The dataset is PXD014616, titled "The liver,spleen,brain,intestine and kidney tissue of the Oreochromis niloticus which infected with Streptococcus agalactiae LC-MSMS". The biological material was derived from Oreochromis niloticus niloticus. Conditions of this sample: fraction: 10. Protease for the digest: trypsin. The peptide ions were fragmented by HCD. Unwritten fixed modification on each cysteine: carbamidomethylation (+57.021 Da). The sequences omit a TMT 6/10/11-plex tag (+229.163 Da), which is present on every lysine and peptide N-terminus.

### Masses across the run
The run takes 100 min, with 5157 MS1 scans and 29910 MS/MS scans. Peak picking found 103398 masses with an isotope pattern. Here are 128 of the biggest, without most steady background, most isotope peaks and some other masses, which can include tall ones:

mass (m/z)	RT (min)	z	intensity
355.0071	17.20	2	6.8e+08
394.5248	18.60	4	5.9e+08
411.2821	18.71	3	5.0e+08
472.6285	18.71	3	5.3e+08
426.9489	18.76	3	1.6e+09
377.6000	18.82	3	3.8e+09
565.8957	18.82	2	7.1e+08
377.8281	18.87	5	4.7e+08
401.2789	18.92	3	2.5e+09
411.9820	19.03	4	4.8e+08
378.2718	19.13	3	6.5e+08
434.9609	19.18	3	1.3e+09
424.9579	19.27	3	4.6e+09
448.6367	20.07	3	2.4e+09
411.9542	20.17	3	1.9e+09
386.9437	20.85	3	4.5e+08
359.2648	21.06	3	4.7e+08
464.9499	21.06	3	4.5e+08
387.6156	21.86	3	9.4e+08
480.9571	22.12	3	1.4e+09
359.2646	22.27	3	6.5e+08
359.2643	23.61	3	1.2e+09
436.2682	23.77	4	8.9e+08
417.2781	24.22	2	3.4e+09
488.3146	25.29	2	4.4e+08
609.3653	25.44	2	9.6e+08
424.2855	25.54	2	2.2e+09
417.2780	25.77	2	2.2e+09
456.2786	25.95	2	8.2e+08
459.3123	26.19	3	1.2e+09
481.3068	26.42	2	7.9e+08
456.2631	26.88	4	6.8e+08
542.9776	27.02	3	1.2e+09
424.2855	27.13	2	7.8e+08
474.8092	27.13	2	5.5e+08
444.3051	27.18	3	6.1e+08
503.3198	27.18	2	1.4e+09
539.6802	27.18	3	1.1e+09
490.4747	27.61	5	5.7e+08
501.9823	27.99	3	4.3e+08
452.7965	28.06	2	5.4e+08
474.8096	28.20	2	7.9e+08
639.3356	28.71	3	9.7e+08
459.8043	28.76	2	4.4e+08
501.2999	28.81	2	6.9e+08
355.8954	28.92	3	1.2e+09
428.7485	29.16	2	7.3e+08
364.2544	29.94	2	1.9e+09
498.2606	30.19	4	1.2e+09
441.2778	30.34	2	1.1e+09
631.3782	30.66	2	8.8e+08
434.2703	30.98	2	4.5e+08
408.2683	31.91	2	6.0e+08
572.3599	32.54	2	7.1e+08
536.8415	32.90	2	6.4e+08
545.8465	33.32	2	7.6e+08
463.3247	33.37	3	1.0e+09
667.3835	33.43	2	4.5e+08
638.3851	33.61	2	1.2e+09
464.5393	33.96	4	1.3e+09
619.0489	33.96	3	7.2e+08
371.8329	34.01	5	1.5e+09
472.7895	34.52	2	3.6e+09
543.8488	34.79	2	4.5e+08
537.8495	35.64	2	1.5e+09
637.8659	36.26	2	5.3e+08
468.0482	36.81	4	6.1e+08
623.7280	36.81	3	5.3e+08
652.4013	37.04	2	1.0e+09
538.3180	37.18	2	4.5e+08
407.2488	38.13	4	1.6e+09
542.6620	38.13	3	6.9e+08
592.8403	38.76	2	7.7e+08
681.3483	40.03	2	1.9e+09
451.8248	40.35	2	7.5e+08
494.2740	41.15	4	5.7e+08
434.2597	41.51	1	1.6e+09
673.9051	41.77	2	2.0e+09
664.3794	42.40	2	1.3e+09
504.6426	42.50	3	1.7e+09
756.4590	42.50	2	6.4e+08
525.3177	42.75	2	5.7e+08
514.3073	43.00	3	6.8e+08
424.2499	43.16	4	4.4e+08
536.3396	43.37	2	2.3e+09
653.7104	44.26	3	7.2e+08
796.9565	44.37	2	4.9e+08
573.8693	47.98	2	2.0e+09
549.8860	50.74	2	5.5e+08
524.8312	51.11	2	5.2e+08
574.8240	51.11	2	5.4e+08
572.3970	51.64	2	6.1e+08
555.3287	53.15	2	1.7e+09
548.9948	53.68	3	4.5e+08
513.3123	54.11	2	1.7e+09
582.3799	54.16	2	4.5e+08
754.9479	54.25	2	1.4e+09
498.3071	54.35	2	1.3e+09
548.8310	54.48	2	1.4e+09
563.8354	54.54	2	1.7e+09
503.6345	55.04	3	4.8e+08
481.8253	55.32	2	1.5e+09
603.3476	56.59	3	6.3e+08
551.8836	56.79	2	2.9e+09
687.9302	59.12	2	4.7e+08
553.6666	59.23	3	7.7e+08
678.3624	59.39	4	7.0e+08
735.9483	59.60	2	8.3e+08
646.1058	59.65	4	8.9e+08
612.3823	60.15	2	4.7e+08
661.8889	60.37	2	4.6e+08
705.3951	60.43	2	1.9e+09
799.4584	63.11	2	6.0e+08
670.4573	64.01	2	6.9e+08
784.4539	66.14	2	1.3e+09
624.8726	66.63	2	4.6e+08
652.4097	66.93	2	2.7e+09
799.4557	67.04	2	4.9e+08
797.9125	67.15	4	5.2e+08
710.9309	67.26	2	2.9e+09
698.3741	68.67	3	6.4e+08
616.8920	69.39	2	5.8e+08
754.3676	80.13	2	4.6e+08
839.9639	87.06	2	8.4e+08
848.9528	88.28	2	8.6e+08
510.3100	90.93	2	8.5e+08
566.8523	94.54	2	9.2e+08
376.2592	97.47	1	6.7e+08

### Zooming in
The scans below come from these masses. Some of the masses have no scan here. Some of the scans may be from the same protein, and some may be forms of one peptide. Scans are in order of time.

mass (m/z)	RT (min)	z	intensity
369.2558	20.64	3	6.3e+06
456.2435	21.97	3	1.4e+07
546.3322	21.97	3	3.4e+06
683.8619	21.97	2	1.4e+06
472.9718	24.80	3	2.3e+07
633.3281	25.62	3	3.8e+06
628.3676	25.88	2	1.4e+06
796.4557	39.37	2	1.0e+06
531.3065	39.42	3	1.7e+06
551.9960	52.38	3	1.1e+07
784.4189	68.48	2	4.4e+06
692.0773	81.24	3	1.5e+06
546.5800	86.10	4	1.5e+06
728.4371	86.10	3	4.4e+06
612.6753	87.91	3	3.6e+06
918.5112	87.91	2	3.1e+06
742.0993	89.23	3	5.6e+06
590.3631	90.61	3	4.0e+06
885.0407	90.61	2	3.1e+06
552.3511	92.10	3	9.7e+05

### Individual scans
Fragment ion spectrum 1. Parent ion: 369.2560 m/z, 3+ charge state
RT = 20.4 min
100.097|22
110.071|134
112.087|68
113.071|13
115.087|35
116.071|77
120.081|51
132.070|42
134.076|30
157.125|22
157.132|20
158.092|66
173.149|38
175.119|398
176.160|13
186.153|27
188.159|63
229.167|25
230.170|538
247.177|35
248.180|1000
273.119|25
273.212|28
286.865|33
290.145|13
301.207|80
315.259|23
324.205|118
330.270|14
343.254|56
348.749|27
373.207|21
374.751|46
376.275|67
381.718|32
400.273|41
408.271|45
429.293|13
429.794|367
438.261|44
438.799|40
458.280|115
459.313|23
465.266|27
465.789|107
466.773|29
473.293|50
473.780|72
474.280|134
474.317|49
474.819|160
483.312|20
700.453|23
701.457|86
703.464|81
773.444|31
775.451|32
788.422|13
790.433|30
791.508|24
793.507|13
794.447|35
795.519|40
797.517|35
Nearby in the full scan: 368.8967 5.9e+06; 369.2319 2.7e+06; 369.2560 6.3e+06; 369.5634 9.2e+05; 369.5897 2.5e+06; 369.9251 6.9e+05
Rank 1: not identified

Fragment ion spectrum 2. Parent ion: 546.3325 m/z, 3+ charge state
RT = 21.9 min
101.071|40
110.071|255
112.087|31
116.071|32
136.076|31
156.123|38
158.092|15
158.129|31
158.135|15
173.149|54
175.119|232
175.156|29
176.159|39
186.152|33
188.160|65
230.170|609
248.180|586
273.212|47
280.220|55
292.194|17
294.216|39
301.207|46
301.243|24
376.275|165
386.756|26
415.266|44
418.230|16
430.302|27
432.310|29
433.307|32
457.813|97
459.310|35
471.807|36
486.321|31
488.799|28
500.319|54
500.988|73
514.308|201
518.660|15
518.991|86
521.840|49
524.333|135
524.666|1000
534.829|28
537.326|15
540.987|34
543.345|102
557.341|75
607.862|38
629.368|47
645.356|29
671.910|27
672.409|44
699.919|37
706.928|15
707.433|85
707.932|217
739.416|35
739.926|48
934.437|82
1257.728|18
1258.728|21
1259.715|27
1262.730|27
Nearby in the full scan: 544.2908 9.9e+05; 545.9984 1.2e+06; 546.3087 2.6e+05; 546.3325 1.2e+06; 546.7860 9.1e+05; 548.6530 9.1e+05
Rank 1: KQGGLGNM(ox)K with an M+1 precursor
Est. probability: 0.90
Source protein: Peroxiredoxin-1 (prdx2, I3KRS2)
Assigned peaks: 376.275 is y1; 294.216 is b1^2; 386.756 is b3^2; 415.266 is b4^2; 471.807 is b5^2; 500.319 is b6^2; 557.341 is b7^2; 459.310 is y2-CH4SO; 524.666 is parent-CH4SO^3; 101.071 is Imm-Q; 230.170 is intact tag

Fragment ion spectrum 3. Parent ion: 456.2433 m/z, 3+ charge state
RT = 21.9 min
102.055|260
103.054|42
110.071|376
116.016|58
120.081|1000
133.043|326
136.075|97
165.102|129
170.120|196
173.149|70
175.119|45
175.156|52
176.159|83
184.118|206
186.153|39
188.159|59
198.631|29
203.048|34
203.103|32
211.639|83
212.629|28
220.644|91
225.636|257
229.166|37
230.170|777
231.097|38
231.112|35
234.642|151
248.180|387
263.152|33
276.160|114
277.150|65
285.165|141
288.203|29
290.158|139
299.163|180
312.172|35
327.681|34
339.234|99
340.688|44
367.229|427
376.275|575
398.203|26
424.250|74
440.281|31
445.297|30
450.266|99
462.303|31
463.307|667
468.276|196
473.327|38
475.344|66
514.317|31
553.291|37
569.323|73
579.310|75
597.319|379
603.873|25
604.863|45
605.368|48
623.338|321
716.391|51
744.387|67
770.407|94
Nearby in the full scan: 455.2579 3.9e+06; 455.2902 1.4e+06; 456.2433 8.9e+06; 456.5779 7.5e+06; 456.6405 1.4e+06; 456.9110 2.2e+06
Rank 1: HTEFCSK
Est. probability: 0.99
Source protein: Aminopeptidase (ERAP1, I3KJU1)
Assigned peaks: 376.275 is y1; 463.307 is y2; 623.338 is y3; 312.172 is y3^2; 770.407 is y4; 367.229 is b1; 184.118 is b1^2; 468.276 is b2; 234.642 is b2^2; 597.319 is b3; 299.163 is b3^2; 744.387 is b4; 445.297 is y2-H2O; 450.266 is b2-H2O; 225.636 is b2-H2O^2; 579.310 is b3-H2O; 290.158 is b3-H2O^2; 339.234 is a1; 440.281 is a2; 569.323 is a3; 716.391 is a4; 203.103 is internal TE-CO; 231.097 is internal TE; 102.055 is Imm-E; 110.071 is Imm-H; 120.081 is Imm-F; 133.043 is Imm-C(cam); 230.170 is intact tag

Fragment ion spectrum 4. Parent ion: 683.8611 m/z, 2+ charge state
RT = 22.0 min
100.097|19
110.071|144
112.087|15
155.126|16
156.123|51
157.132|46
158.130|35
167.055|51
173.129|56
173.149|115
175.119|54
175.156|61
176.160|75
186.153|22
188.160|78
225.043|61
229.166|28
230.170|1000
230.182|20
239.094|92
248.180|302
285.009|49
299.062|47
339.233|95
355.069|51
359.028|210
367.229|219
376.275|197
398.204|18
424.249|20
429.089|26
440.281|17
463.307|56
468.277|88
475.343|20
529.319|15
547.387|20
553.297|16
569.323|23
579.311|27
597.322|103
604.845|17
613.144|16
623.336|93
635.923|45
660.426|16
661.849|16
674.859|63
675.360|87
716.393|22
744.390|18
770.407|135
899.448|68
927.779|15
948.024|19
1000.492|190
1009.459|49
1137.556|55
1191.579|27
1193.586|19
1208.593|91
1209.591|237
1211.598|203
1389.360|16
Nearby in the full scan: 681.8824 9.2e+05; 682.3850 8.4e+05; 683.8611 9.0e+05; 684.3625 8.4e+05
The same neutral mass as scan 3, at another charge and at about the same time. The peaks in common include that scan's b1, b2, b3, b4, y1, y2, y3 and y4.
Rank 1: HTEFCSK
Est. probability: 0.99
Source protein: Aminopeptidase (ERAP1, I3KJU1)
Assigned peaks: 376.275 is y1; 463.307 is y2; 623.336 is y3; 770.407 is y4; 899.448 is y5; 1000.492 is y6; 367.229 is b1; 468.277 is b2; 597.322 is b3; 744.390 is b4; 579.311 is b3-H2O; 339.233 is a1; 440.281 is a2; 569.323 is a3; 716.393 is a4; 674.859 is parent-H2O^2; 110.071 is Imm-H; 230.170 is intact tag; 675.360 is parent-H2O^2 M+1

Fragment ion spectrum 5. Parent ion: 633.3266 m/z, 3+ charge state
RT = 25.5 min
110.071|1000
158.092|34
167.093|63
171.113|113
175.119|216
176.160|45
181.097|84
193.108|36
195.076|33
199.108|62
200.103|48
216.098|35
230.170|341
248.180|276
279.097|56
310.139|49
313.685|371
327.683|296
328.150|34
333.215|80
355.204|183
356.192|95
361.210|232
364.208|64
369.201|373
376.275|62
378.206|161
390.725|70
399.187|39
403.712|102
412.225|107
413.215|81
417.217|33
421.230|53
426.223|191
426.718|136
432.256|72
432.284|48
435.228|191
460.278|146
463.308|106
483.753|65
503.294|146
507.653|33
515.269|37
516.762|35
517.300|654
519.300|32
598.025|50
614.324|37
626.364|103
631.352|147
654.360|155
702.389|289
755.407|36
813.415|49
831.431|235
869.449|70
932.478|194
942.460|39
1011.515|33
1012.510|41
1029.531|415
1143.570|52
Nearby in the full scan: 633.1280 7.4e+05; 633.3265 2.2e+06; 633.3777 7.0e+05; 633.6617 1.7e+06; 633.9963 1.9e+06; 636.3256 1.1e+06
Rank 1: MVGHTNPTEAQAGTVR
Est. probability: 0.99
Source protein: Nucleoside diphosphate kinase (NME4, I3KTD5)
Assigned peaks: 175.119 is y1; 432.256 is y4; 503.294 is y5; 631.352 is y6; 702.389 is y7; 831.431 is y8; 932.478 is y9; 1029.531 is y10; 515.269 is y10^2; 1143.570 is y11; 361.210 is b1; 460.278 is b2; 517.300 is b3; 654.360 is b4; 327.683 is b4^2; 755.407 is b5; 378.206 is b5^2; 869.449 is b6; 435.228 is b6^2; 483.753 is b7^2; 158.092 is y1-NH3; 614.324 is y6-NH3; 813.415 is y8-H2O; 1011.515 is y10-H2O; 1012.510 is y10-NH3; 369.201 is b5-H2O^2; 426.223 is b6-H2O^2; 426.718 is b6-NH3^2; 333.215 is a1; 432.284 is a2; 626.364 is a4; 171.113 is internal PT-CO; 181.097 is internal PT-H2O; 199.108 is internal PT; 200.103 is internal AQ; 216.098 is internal TN; 310.139 is internal PTE-H2O; 328.150 is internal PTE; 399.187 is internal PTEA; 110.071 is Imm-H; 230.170 is intact tag

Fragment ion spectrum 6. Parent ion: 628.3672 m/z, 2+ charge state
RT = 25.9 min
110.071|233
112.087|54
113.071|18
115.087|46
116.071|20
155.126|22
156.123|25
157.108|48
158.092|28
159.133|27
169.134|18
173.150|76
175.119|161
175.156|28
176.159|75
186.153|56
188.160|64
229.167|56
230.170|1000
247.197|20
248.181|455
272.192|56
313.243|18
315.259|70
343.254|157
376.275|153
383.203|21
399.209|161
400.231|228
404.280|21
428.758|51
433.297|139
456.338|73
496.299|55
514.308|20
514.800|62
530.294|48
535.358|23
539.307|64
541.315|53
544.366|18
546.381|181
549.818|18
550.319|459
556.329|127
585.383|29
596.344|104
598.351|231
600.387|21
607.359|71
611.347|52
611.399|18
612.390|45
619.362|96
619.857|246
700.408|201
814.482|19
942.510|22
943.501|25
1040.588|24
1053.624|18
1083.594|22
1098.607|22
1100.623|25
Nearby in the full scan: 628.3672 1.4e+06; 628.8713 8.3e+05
Rank 1: LIEDRPGAR
Est. probability: 0.80
Source protein: Serine and arginine rich splicing factor 4 (SRSF4, I3K827), if the peptide is right
Assigned peaks: 175.119 is y1; 400.231 is y4; 556.329 is y5; 343.254 is b1; 456.338 is b2; 585.383 is b3; 700.408 is b4; 428.758 is b5^2; 541.315 is b8^2; 157.108 is y1-H2O; 158.092 is y1-NH3; 383.203 is y4-NH3; 539.307 is y5-NH3; 315.259 is a1; 619.362 is parent-H2O^2; 619.857 is parent-NH3^2; 112.087 is Imm-R-NH3; 230.170 is intact tag

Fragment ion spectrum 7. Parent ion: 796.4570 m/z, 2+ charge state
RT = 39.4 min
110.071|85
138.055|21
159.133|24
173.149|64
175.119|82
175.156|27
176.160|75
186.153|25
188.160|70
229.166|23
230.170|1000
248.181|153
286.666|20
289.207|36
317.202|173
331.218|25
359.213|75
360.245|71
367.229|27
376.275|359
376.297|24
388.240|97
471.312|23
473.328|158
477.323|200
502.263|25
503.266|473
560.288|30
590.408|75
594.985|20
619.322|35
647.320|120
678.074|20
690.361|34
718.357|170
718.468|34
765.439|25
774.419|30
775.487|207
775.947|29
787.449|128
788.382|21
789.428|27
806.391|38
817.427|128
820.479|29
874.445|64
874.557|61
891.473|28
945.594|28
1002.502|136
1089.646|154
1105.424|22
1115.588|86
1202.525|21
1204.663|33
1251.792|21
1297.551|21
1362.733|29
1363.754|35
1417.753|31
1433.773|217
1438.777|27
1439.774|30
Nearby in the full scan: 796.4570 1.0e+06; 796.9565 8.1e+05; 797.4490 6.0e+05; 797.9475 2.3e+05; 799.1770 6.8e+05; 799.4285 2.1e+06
Rank 1: SADGSAVGQITK
Est. probability: 0.99
Source protein: Smoothelin b (A0A669D995)
Assigned peaks: 376.275 is y1; 477.323 is y2; 590.408 is y3; 718.468 is y4; 775.487 is y5; 874.557 is y6; 945.594 is y7; 1089.646 is y9; 1204.663 is y10; 317.202 is b1; 388.240 is b2; 503.266 is b3; 560.288 is b4; 647.320 is b5; 718.357 is b6; 817.427 is b7; 874.445 is b8; 1002.502 is b9; 1115.588 is b10; 289.207 is a1; 360.245 is a2; 619.322 is a5; 690.361 is a6; 789.428 is a7; 787.449 is parent-H2O^2; 230.170 is intact tag

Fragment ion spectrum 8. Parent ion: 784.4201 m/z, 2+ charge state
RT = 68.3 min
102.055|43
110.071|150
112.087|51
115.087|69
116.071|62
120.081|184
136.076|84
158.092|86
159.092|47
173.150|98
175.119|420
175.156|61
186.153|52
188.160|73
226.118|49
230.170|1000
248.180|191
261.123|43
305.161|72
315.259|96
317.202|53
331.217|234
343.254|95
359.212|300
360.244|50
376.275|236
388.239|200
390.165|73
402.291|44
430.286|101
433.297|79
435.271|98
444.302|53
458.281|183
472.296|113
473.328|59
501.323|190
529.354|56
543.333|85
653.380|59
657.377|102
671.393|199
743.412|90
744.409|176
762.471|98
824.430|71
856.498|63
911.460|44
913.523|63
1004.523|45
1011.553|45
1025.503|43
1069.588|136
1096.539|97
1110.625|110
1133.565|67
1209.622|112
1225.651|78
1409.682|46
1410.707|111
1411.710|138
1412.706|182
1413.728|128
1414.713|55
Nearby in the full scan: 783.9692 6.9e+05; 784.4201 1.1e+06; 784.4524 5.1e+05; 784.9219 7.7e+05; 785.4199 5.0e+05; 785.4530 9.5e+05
Rank 1: EIANSPYELFR
Est. probability: 0.99
Source protein: Collagen alpha-2(VI) chain (COL6A2, I3JR82)
Assigned peaks: 175.119 is y1; 435.271 is y3; 824.430 is y6; 911.460 is y7; 1025.503 is y8; 1096.539 is y9; 1209.622 is y10; 359.212 is b1; 472.296 is b2; 543.333 is b3; 657.377 is b4; 744.409 is b5; 1004.523 is b7; 1133.565 is b8; 158.092 is y1-NH3; 305.161 is y2-NH3; 331.217 is a1; 444.302 is a2; 390.165 is internal PYE; 102.055 is Imm-E; 112.087 is Imm-R-NH3; 120.081 is Imm-F; 136.076 is Imm-Y; 230.170 is intact tag

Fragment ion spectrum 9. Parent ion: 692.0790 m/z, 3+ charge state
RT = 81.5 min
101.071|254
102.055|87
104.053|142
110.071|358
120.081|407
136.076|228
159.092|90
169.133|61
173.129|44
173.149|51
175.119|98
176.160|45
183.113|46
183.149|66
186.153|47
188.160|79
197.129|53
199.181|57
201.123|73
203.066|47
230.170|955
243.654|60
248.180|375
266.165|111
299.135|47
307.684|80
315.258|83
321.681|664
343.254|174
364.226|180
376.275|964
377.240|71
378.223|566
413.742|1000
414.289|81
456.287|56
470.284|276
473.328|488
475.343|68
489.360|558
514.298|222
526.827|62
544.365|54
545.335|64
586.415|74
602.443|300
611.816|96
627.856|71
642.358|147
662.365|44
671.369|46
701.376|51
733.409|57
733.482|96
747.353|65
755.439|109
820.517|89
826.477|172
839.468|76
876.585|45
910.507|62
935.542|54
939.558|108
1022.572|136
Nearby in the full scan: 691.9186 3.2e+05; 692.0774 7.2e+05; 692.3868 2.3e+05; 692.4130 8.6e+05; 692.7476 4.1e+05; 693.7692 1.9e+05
Rank 1: FHQLALLSDSMLIK
Est. probability: 0.99
Source protein: Aminopeptidase (ERAP1, I3KJU1)
Assigned peaks: 376.275 is y1; 489.360 is y2; 602.443 is y3; 733.482 is y4; 820.517 is y5; 935.542 is y6; 1022.572 is y7; 377.240 is b1; 514.298 is b2; 642.358 is b3; 321.681 is b3^2; 755.439 is b4; 378.223 is b4^2; 826.477 is b5; 413.742 is b5^2; 939.558 is b6; 470.284 is b6^2; 526.827 is b7^2; 627.856 is b9^2; 671.369 is b10^2; 662.365 is b10-H2O^2; 173.129 is internal LS-CO; 183.113 is internal LS-H2O; 201.123 is internal LS; 203.066 is internal SD; 101.071 is Imm-Q; 104.053 is Imm-M; 110.071 is Imm-H; 120.081 is Imm-F; 230.170 is intact tag

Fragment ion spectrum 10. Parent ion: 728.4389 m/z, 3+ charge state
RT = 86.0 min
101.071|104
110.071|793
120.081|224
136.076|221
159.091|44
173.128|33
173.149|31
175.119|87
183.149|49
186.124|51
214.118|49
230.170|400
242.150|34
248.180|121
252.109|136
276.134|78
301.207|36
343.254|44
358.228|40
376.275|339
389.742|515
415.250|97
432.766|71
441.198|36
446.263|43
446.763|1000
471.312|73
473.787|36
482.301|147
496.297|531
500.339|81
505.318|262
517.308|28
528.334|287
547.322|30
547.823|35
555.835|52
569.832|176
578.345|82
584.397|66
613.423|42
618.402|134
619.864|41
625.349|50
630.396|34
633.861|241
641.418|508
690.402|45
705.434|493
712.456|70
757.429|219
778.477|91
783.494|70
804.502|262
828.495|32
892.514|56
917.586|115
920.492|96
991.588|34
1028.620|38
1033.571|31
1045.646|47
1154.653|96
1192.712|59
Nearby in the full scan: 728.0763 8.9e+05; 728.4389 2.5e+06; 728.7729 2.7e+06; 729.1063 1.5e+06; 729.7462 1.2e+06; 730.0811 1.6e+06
Rank 1: ANLIHNVFQLVSIEK
Est. probability: 0.99
Source protein: Aminopeptidase (ERAP1, I3KJU1)
Assigned peaks: 376.275 is y1; 505.318 is y2; 618.402 is y3; 705.434 is y4; 804.502 is y5; 917.586 is y6; 1045.646 is y7; 1192.712 is y8; 828.495 is y12^2; 301.207 is b1; 415.250 is b2; 528.334 is b3; 641.418 is b4; 778.477 is b5; 389.742 is b5^2; 892.514 is b6; 446.763 is b6^2; 991.588 is b7; 496.297 is b7^2; 569.832 is b8^2; 633.861 is b9^2; 690.402 is b10^2; 1028.620 is y7-NH3; 625.349 is b9-NH3^2; 500.339 is a3; 613.423 is a4; 186.124 is internal NV-CO; 214.118 is internal NV; 242.150 is internal QL; 252.109 is internal HN; 276.134 is internal FQ; 101.071 is Imm-Q; 110.071 is Imm-H; 120.081 is Imm-F; 230.170 is intact tag

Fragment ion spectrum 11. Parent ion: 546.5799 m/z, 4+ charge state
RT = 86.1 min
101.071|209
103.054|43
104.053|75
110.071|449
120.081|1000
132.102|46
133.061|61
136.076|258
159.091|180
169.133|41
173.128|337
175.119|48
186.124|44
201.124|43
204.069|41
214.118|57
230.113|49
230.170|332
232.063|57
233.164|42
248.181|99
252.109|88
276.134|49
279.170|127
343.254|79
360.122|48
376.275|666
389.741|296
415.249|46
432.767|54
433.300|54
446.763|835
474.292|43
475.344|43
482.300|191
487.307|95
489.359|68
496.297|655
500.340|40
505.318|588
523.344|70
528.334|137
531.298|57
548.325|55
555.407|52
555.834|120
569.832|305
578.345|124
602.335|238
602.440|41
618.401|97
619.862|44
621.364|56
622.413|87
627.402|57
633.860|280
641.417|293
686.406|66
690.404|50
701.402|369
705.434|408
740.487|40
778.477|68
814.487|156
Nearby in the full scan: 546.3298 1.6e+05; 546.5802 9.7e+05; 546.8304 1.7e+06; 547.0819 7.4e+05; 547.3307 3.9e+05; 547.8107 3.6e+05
The same neutral mass as scan 10, in a different charge state and at about the same time. Shared peaks include scan 10's b7^2, b8^2, b9^2, b10^2, y1, y2, y3 and y4.
Rank 1: ANLIHNVFQLVSIEK
Est. probability: 0.99
Source protein: Aminopeptidase (ERAP1, I3KJU1)
Assigned peaks: 376.275 is y1; 505.318 is y2; 618.401 is y3; 705.434 is y4; 415.249 is b2; 528.334 is b3; 641.417 is b4; 778.477 is b5; 389.741 is b5^2; 446.763 is b6^2; 496.297 is b7^2; 569.832 is b8^2; 633.860 is b9^2; 690.404 is b10^2; 487.307 is y2-H2O; 500.340 is a3; 173.128 is internal SI-CO; 186.124 is internal NV-CO; 201.124 is internal SI; 214.118 is internal NV; 252.109 is internal HN; 276.134 is internal FQ; 101.071 is Imm-Q; 110.071 is Imm-H; 120.081 is Imm-F; 230.170 is intact tag

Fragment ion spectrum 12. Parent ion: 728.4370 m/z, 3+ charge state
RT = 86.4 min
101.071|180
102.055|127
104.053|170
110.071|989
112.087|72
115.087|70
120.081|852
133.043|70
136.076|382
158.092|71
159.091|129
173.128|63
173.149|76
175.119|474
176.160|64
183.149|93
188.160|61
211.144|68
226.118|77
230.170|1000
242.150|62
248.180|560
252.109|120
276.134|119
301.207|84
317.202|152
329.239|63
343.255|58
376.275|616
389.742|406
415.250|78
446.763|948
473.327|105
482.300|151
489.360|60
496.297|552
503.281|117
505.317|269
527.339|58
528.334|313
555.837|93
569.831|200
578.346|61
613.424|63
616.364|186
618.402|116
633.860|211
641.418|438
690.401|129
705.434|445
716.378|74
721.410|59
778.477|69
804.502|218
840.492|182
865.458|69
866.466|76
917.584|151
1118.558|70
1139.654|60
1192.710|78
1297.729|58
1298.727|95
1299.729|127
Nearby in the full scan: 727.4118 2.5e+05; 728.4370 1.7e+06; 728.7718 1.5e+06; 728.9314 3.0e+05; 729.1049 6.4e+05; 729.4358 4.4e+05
The same neutral mass as scan 11, in a different charge state and at about the same time. Shared peaks include that scan's b7^2, b8^2, b9^2, b10^2, y1, y2, y3 and y4.
Rank 1: ANLIHNVFQLVSIEK
Est. probability: 0.99
Source protein: Aminopeptidase (ERAP1, I3KJU1)
Assigned peaks: 376.275 is y1; 505.317 is y2; 618.402 is y3; 705.434 is y4; 804.502 is y5; 917.584 is y6; 1192.710 is y8; 301.207 is b1; 415.250 is b2; 528.334 is b3; 641.418 is b4; 778.477 is b5; 389.742 is b5^2; 446.763 is b6^2; 496.297 is b7^2; 569.831 is b8^2; 633.860 is b9^2; 690.401 is b10^2; 613.424 is a4; 242.150 is internal QL; 252.109 is internal HN; 276.134 is internal FQ; 101.071 is Imm-Q; 102.055 is Imm-E; 110.071 is Imm-H; 120.081 is Imm-F; 230.170 is intact tag

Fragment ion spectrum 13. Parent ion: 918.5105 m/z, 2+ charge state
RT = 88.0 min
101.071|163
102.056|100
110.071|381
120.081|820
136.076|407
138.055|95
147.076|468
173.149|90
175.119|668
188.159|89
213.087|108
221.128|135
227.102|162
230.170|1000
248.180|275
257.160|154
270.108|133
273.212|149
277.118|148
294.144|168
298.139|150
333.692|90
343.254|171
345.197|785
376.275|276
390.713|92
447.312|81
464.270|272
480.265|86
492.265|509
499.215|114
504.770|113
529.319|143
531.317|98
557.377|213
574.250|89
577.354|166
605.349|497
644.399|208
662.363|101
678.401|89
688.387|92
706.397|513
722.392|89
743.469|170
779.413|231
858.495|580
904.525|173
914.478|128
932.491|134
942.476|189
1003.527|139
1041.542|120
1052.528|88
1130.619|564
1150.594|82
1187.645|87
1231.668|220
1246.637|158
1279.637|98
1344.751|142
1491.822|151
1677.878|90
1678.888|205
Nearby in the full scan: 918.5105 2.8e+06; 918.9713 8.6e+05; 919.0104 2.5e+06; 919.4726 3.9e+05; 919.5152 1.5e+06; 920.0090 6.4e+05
Rank 1: DFLTPEAFEIGIVR
Est. probability: 0.99
Source protein: Aminopeptidase (ERAP1, I3KJU1)
Assigned peaks: 175.119 is y1; 557.377 is y5; 904.525 is y8; 1130.619 is y10; 1231.668 is y11; 1344.751 is y12; 1491.822 is y13; 345.197 is b1; 492.265 is b2; 605.349 is b3; 706.397 is b4; 932.491 is b6; 1003.527 is b7; 1150.594 is b8; 1279.637 is b9; 257.160 is y2-NH3; 688.387 is b4-H2O; 914.478 is b6-H2O; 464.270 is a2; 577.354 is a3; 678.401 is a4; 227.102 is internal PE; 277.118 is internal FE; 298.139 is internal PEA; 574.250 is internal PEAFE; 102.056 is Imm-E; 120.081 is Imm-F; 230.170 is intact tag

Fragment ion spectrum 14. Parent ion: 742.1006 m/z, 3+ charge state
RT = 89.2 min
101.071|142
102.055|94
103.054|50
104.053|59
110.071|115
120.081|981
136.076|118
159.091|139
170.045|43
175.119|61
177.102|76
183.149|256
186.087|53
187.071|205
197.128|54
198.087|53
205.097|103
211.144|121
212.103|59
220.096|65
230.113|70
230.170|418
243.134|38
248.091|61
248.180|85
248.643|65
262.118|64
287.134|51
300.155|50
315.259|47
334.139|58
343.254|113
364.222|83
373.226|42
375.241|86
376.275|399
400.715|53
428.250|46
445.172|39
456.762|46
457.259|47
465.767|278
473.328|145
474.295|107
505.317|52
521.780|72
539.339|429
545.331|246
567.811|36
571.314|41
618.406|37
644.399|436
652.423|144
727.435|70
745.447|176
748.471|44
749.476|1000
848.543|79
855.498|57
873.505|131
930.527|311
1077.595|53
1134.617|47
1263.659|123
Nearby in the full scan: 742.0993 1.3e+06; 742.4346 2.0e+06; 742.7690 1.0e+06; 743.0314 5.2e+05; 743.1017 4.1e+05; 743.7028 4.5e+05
Rank 1: IMAVTQGFGELVPLYK
Est. probability: 0.99
Source protein: Aminopeptidase (ERAP1, I3KJU1)
Assigned peaks: 376.275 is y1; 539.339 is y2; 652.423 is y3; 749.476 is y4; 375.241 is y4^2; 848.543 is y5; 343.254 is b1; 474.295 is b2; 545.331 is b3; 644.399 is b4; 745.447 is b5; 873.505 is b6; 930.527 is b7; 1077.595 is b8; 1134.617 is b9; 1263.659 is b10; 727.435 is b5-H2O; 855.498 is b6-H2O; 315.259 is a1; 177.102 is internal GF-CO; 183.149 is internal PL-CO; 186.087 is internal QG; 187.071 is internal GE; 197.128 is internal VP; 205.097 is internal GF; 211.144 is internal PL; 212.103 is internal TQ-H2O; 230.113 is internal TQ; 243.134 is internal EL; 262.118 is internal GFG; 287.134 is internal TQG; 300.155 is internal GEL; 334.139 is internal FGE; 101.071 is Imm-Q; 102.055 is Imm-E; 104.053 is Imm-M; 120.081 is Imm-F; 136.076 is Imm-Y; 230.170 is intact tag

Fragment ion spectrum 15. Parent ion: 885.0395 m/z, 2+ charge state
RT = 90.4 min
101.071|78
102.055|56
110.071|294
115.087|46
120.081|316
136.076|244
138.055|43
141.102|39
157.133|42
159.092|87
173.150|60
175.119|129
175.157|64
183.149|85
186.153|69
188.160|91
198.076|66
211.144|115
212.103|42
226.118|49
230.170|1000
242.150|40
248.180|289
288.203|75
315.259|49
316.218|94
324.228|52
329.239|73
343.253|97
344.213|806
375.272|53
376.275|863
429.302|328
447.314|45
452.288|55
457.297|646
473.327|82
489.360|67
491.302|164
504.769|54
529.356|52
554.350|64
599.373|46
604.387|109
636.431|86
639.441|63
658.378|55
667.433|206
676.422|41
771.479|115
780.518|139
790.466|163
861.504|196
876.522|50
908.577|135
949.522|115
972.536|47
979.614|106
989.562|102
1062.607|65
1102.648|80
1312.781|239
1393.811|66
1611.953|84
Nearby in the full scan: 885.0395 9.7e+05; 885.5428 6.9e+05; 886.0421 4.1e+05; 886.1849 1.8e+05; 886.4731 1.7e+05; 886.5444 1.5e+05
Rank 1: NLPLLQAWLDK
Est. probability: 0.99
Source protein: Aminopeptidase (ERAP1, I3KJU1)
Assigned peaks: 376.275 is y1; 491.302 is y2; 604.387 is y3; 790.466 is y4; 861.504 is y5; 989.562 is y6; 1102.648 is y7; 1312.781 is y9; 344.213 is b1; 457.297 is b2; 554.350 is b3; 667.433 is b4; 780.518 is b5; 908.577 is b6; 979.614 is b7; 1393.811 is b10; 972.536 is y6-NH3; 316.218 is a1; 429.302 is a2; 639.441 is a4; 876.522 is parent-NH3^2; 183.149 is internal LP-CO; 211.144 is internal LP; 242.150 is internal LQ; 324.228 is internal LPL; 452.288 is internal PLLQ; 101.071 is Imm-Q; 159.092 is Imm-W; 230.170 is intact tag
Looks chimeric with: VTVFTGDILNSTTLNNVFIK, 3+, precursor 885.51. Ions: 489.360 is y2; 529.356 is b3; 636.431 is y3; 676.422 is b4; 949.522 is b7; 1062.607 is b8

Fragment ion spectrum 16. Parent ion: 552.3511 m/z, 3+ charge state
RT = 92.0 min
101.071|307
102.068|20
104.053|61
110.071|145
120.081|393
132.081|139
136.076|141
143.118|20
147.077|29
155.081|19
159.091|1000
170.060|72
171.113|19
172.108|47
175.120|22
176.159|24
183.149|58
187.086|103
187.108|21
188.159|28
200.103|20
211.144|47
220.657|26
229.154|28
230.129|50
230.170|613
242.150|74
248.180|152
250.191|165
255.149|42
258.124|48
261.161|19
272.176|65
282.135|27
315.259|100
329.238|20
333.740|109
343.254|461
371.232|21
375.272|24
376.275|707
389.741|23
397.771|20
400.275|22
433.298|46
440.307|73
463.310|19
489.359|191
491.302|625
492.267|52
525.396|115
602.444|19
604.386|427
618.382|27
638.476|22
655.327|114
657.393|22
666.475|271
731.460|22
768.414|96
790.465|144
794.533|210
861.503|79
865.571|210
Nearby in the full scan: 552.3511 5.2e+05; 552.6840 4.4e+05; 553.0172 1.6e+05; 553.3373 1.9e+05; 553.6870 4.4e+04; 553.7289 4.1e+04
Against scan 15, the neutral mass is about 114.03 Da lighter. Recurring here: scan 15's y1, y2, y3, y4 and y5. Shifted by that mass: that scan's b2 to 343.254 (b1 here), b3 to 440.307 (b2 here), b5 to 666.475 (b4 here), b6 to 794.533 (b5 here), b7 to 865.571 (b6 here).
Rank 1: LPLLQAWLDK
Est. probability: 0.99
Source protein: Aminopeptidase (ERAP1, I3KJU1)
Assigned peaks: 376.275 is y1; 491.302 is y2; 604.386 is y3; 790.465 is y4; 861.503 is y5; 343.254 is b1; 440.307 is b2; 666.475 is b4; 794.533 is b5; 865.571 is b6; 315.259 is a1; 525.396 is a3; 638.476 is a4; 172.108 is internal QA-CO; 183.149 is internal PL-CO; 200.103 is internal QA; 211.144 is internal PL; 230.129 is internal AW-CO; 242.150 is internal LQ; 258.124 is internal AW; 101.071 is Imm-Q; 159.091 is Imm-W; 230.170 is intact tag

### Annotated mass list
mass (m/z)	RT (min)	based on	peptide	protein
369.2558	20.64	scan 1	unknown	-
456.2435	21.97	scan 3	HTEFCSK	ERAP1
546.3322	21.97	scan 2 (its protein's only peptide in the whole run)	KQGGLGNM(ox)K with an M+1 precursor	prdx2 (rests on one peptide)
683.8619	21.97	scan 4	HTEFCSK	ERAP1
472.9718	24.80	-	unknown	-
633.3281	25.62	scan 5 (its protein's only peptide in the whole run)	MVGHTNPTEAQAGTVR	NME4 (rests on one peptide)
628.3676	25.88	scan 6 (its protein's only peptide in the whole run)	LIEDRPGAR (uncertain)	SRSF4, if the peptide is right (rests on one peptide)
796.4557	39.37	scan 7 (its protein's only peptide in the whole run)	SADGSAVGQITK	Smoothelin b (A0A669D995) (rests on one peptide)
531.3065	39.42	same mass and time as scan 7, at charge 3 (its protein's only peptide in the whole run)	SADGSAVGQITK	Smoothelin b (A0A669D995) (rests on one peptide)
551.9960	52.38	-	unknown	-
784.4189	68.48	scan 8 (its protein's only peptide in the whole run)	EIANSPYELFR	COL6A2 (rests on one peptide)
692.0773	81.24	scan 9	FHQLALLSDSMLIK	ERAP1
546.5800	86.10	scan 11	ANLIHNVFQLVSIEK	ERAP1
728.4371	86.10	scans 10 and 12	ANLIHNVFQLVSIEK	ERAP1
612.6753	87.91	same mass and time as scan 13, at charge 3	DFLTPEAFEIGIVR	ERAP1
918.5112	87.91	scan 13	DFLTPEAFEIGIVR	ERAP1
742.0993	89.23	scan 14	IMAVTQGFGELVPLYK	ERAP1
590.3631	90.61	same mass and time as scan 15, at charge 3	NLPLLQAWLDK	ERAP1
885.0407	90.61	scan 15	NLPLLQAWLDK	ERAP1
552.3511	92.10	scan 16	LPLLQAWLDK	ERAP1

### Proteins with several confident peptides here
- Scans 3, 4, 9, 10, 11, 12, 13, 14, 15 and 16: 7 peptides of Aminopeptidase (ERAP1, I3KJU1). These scans cover residues 117-130, 445-458, 494-500, 638-652, 671-686 and 927-937 of its 947 residues.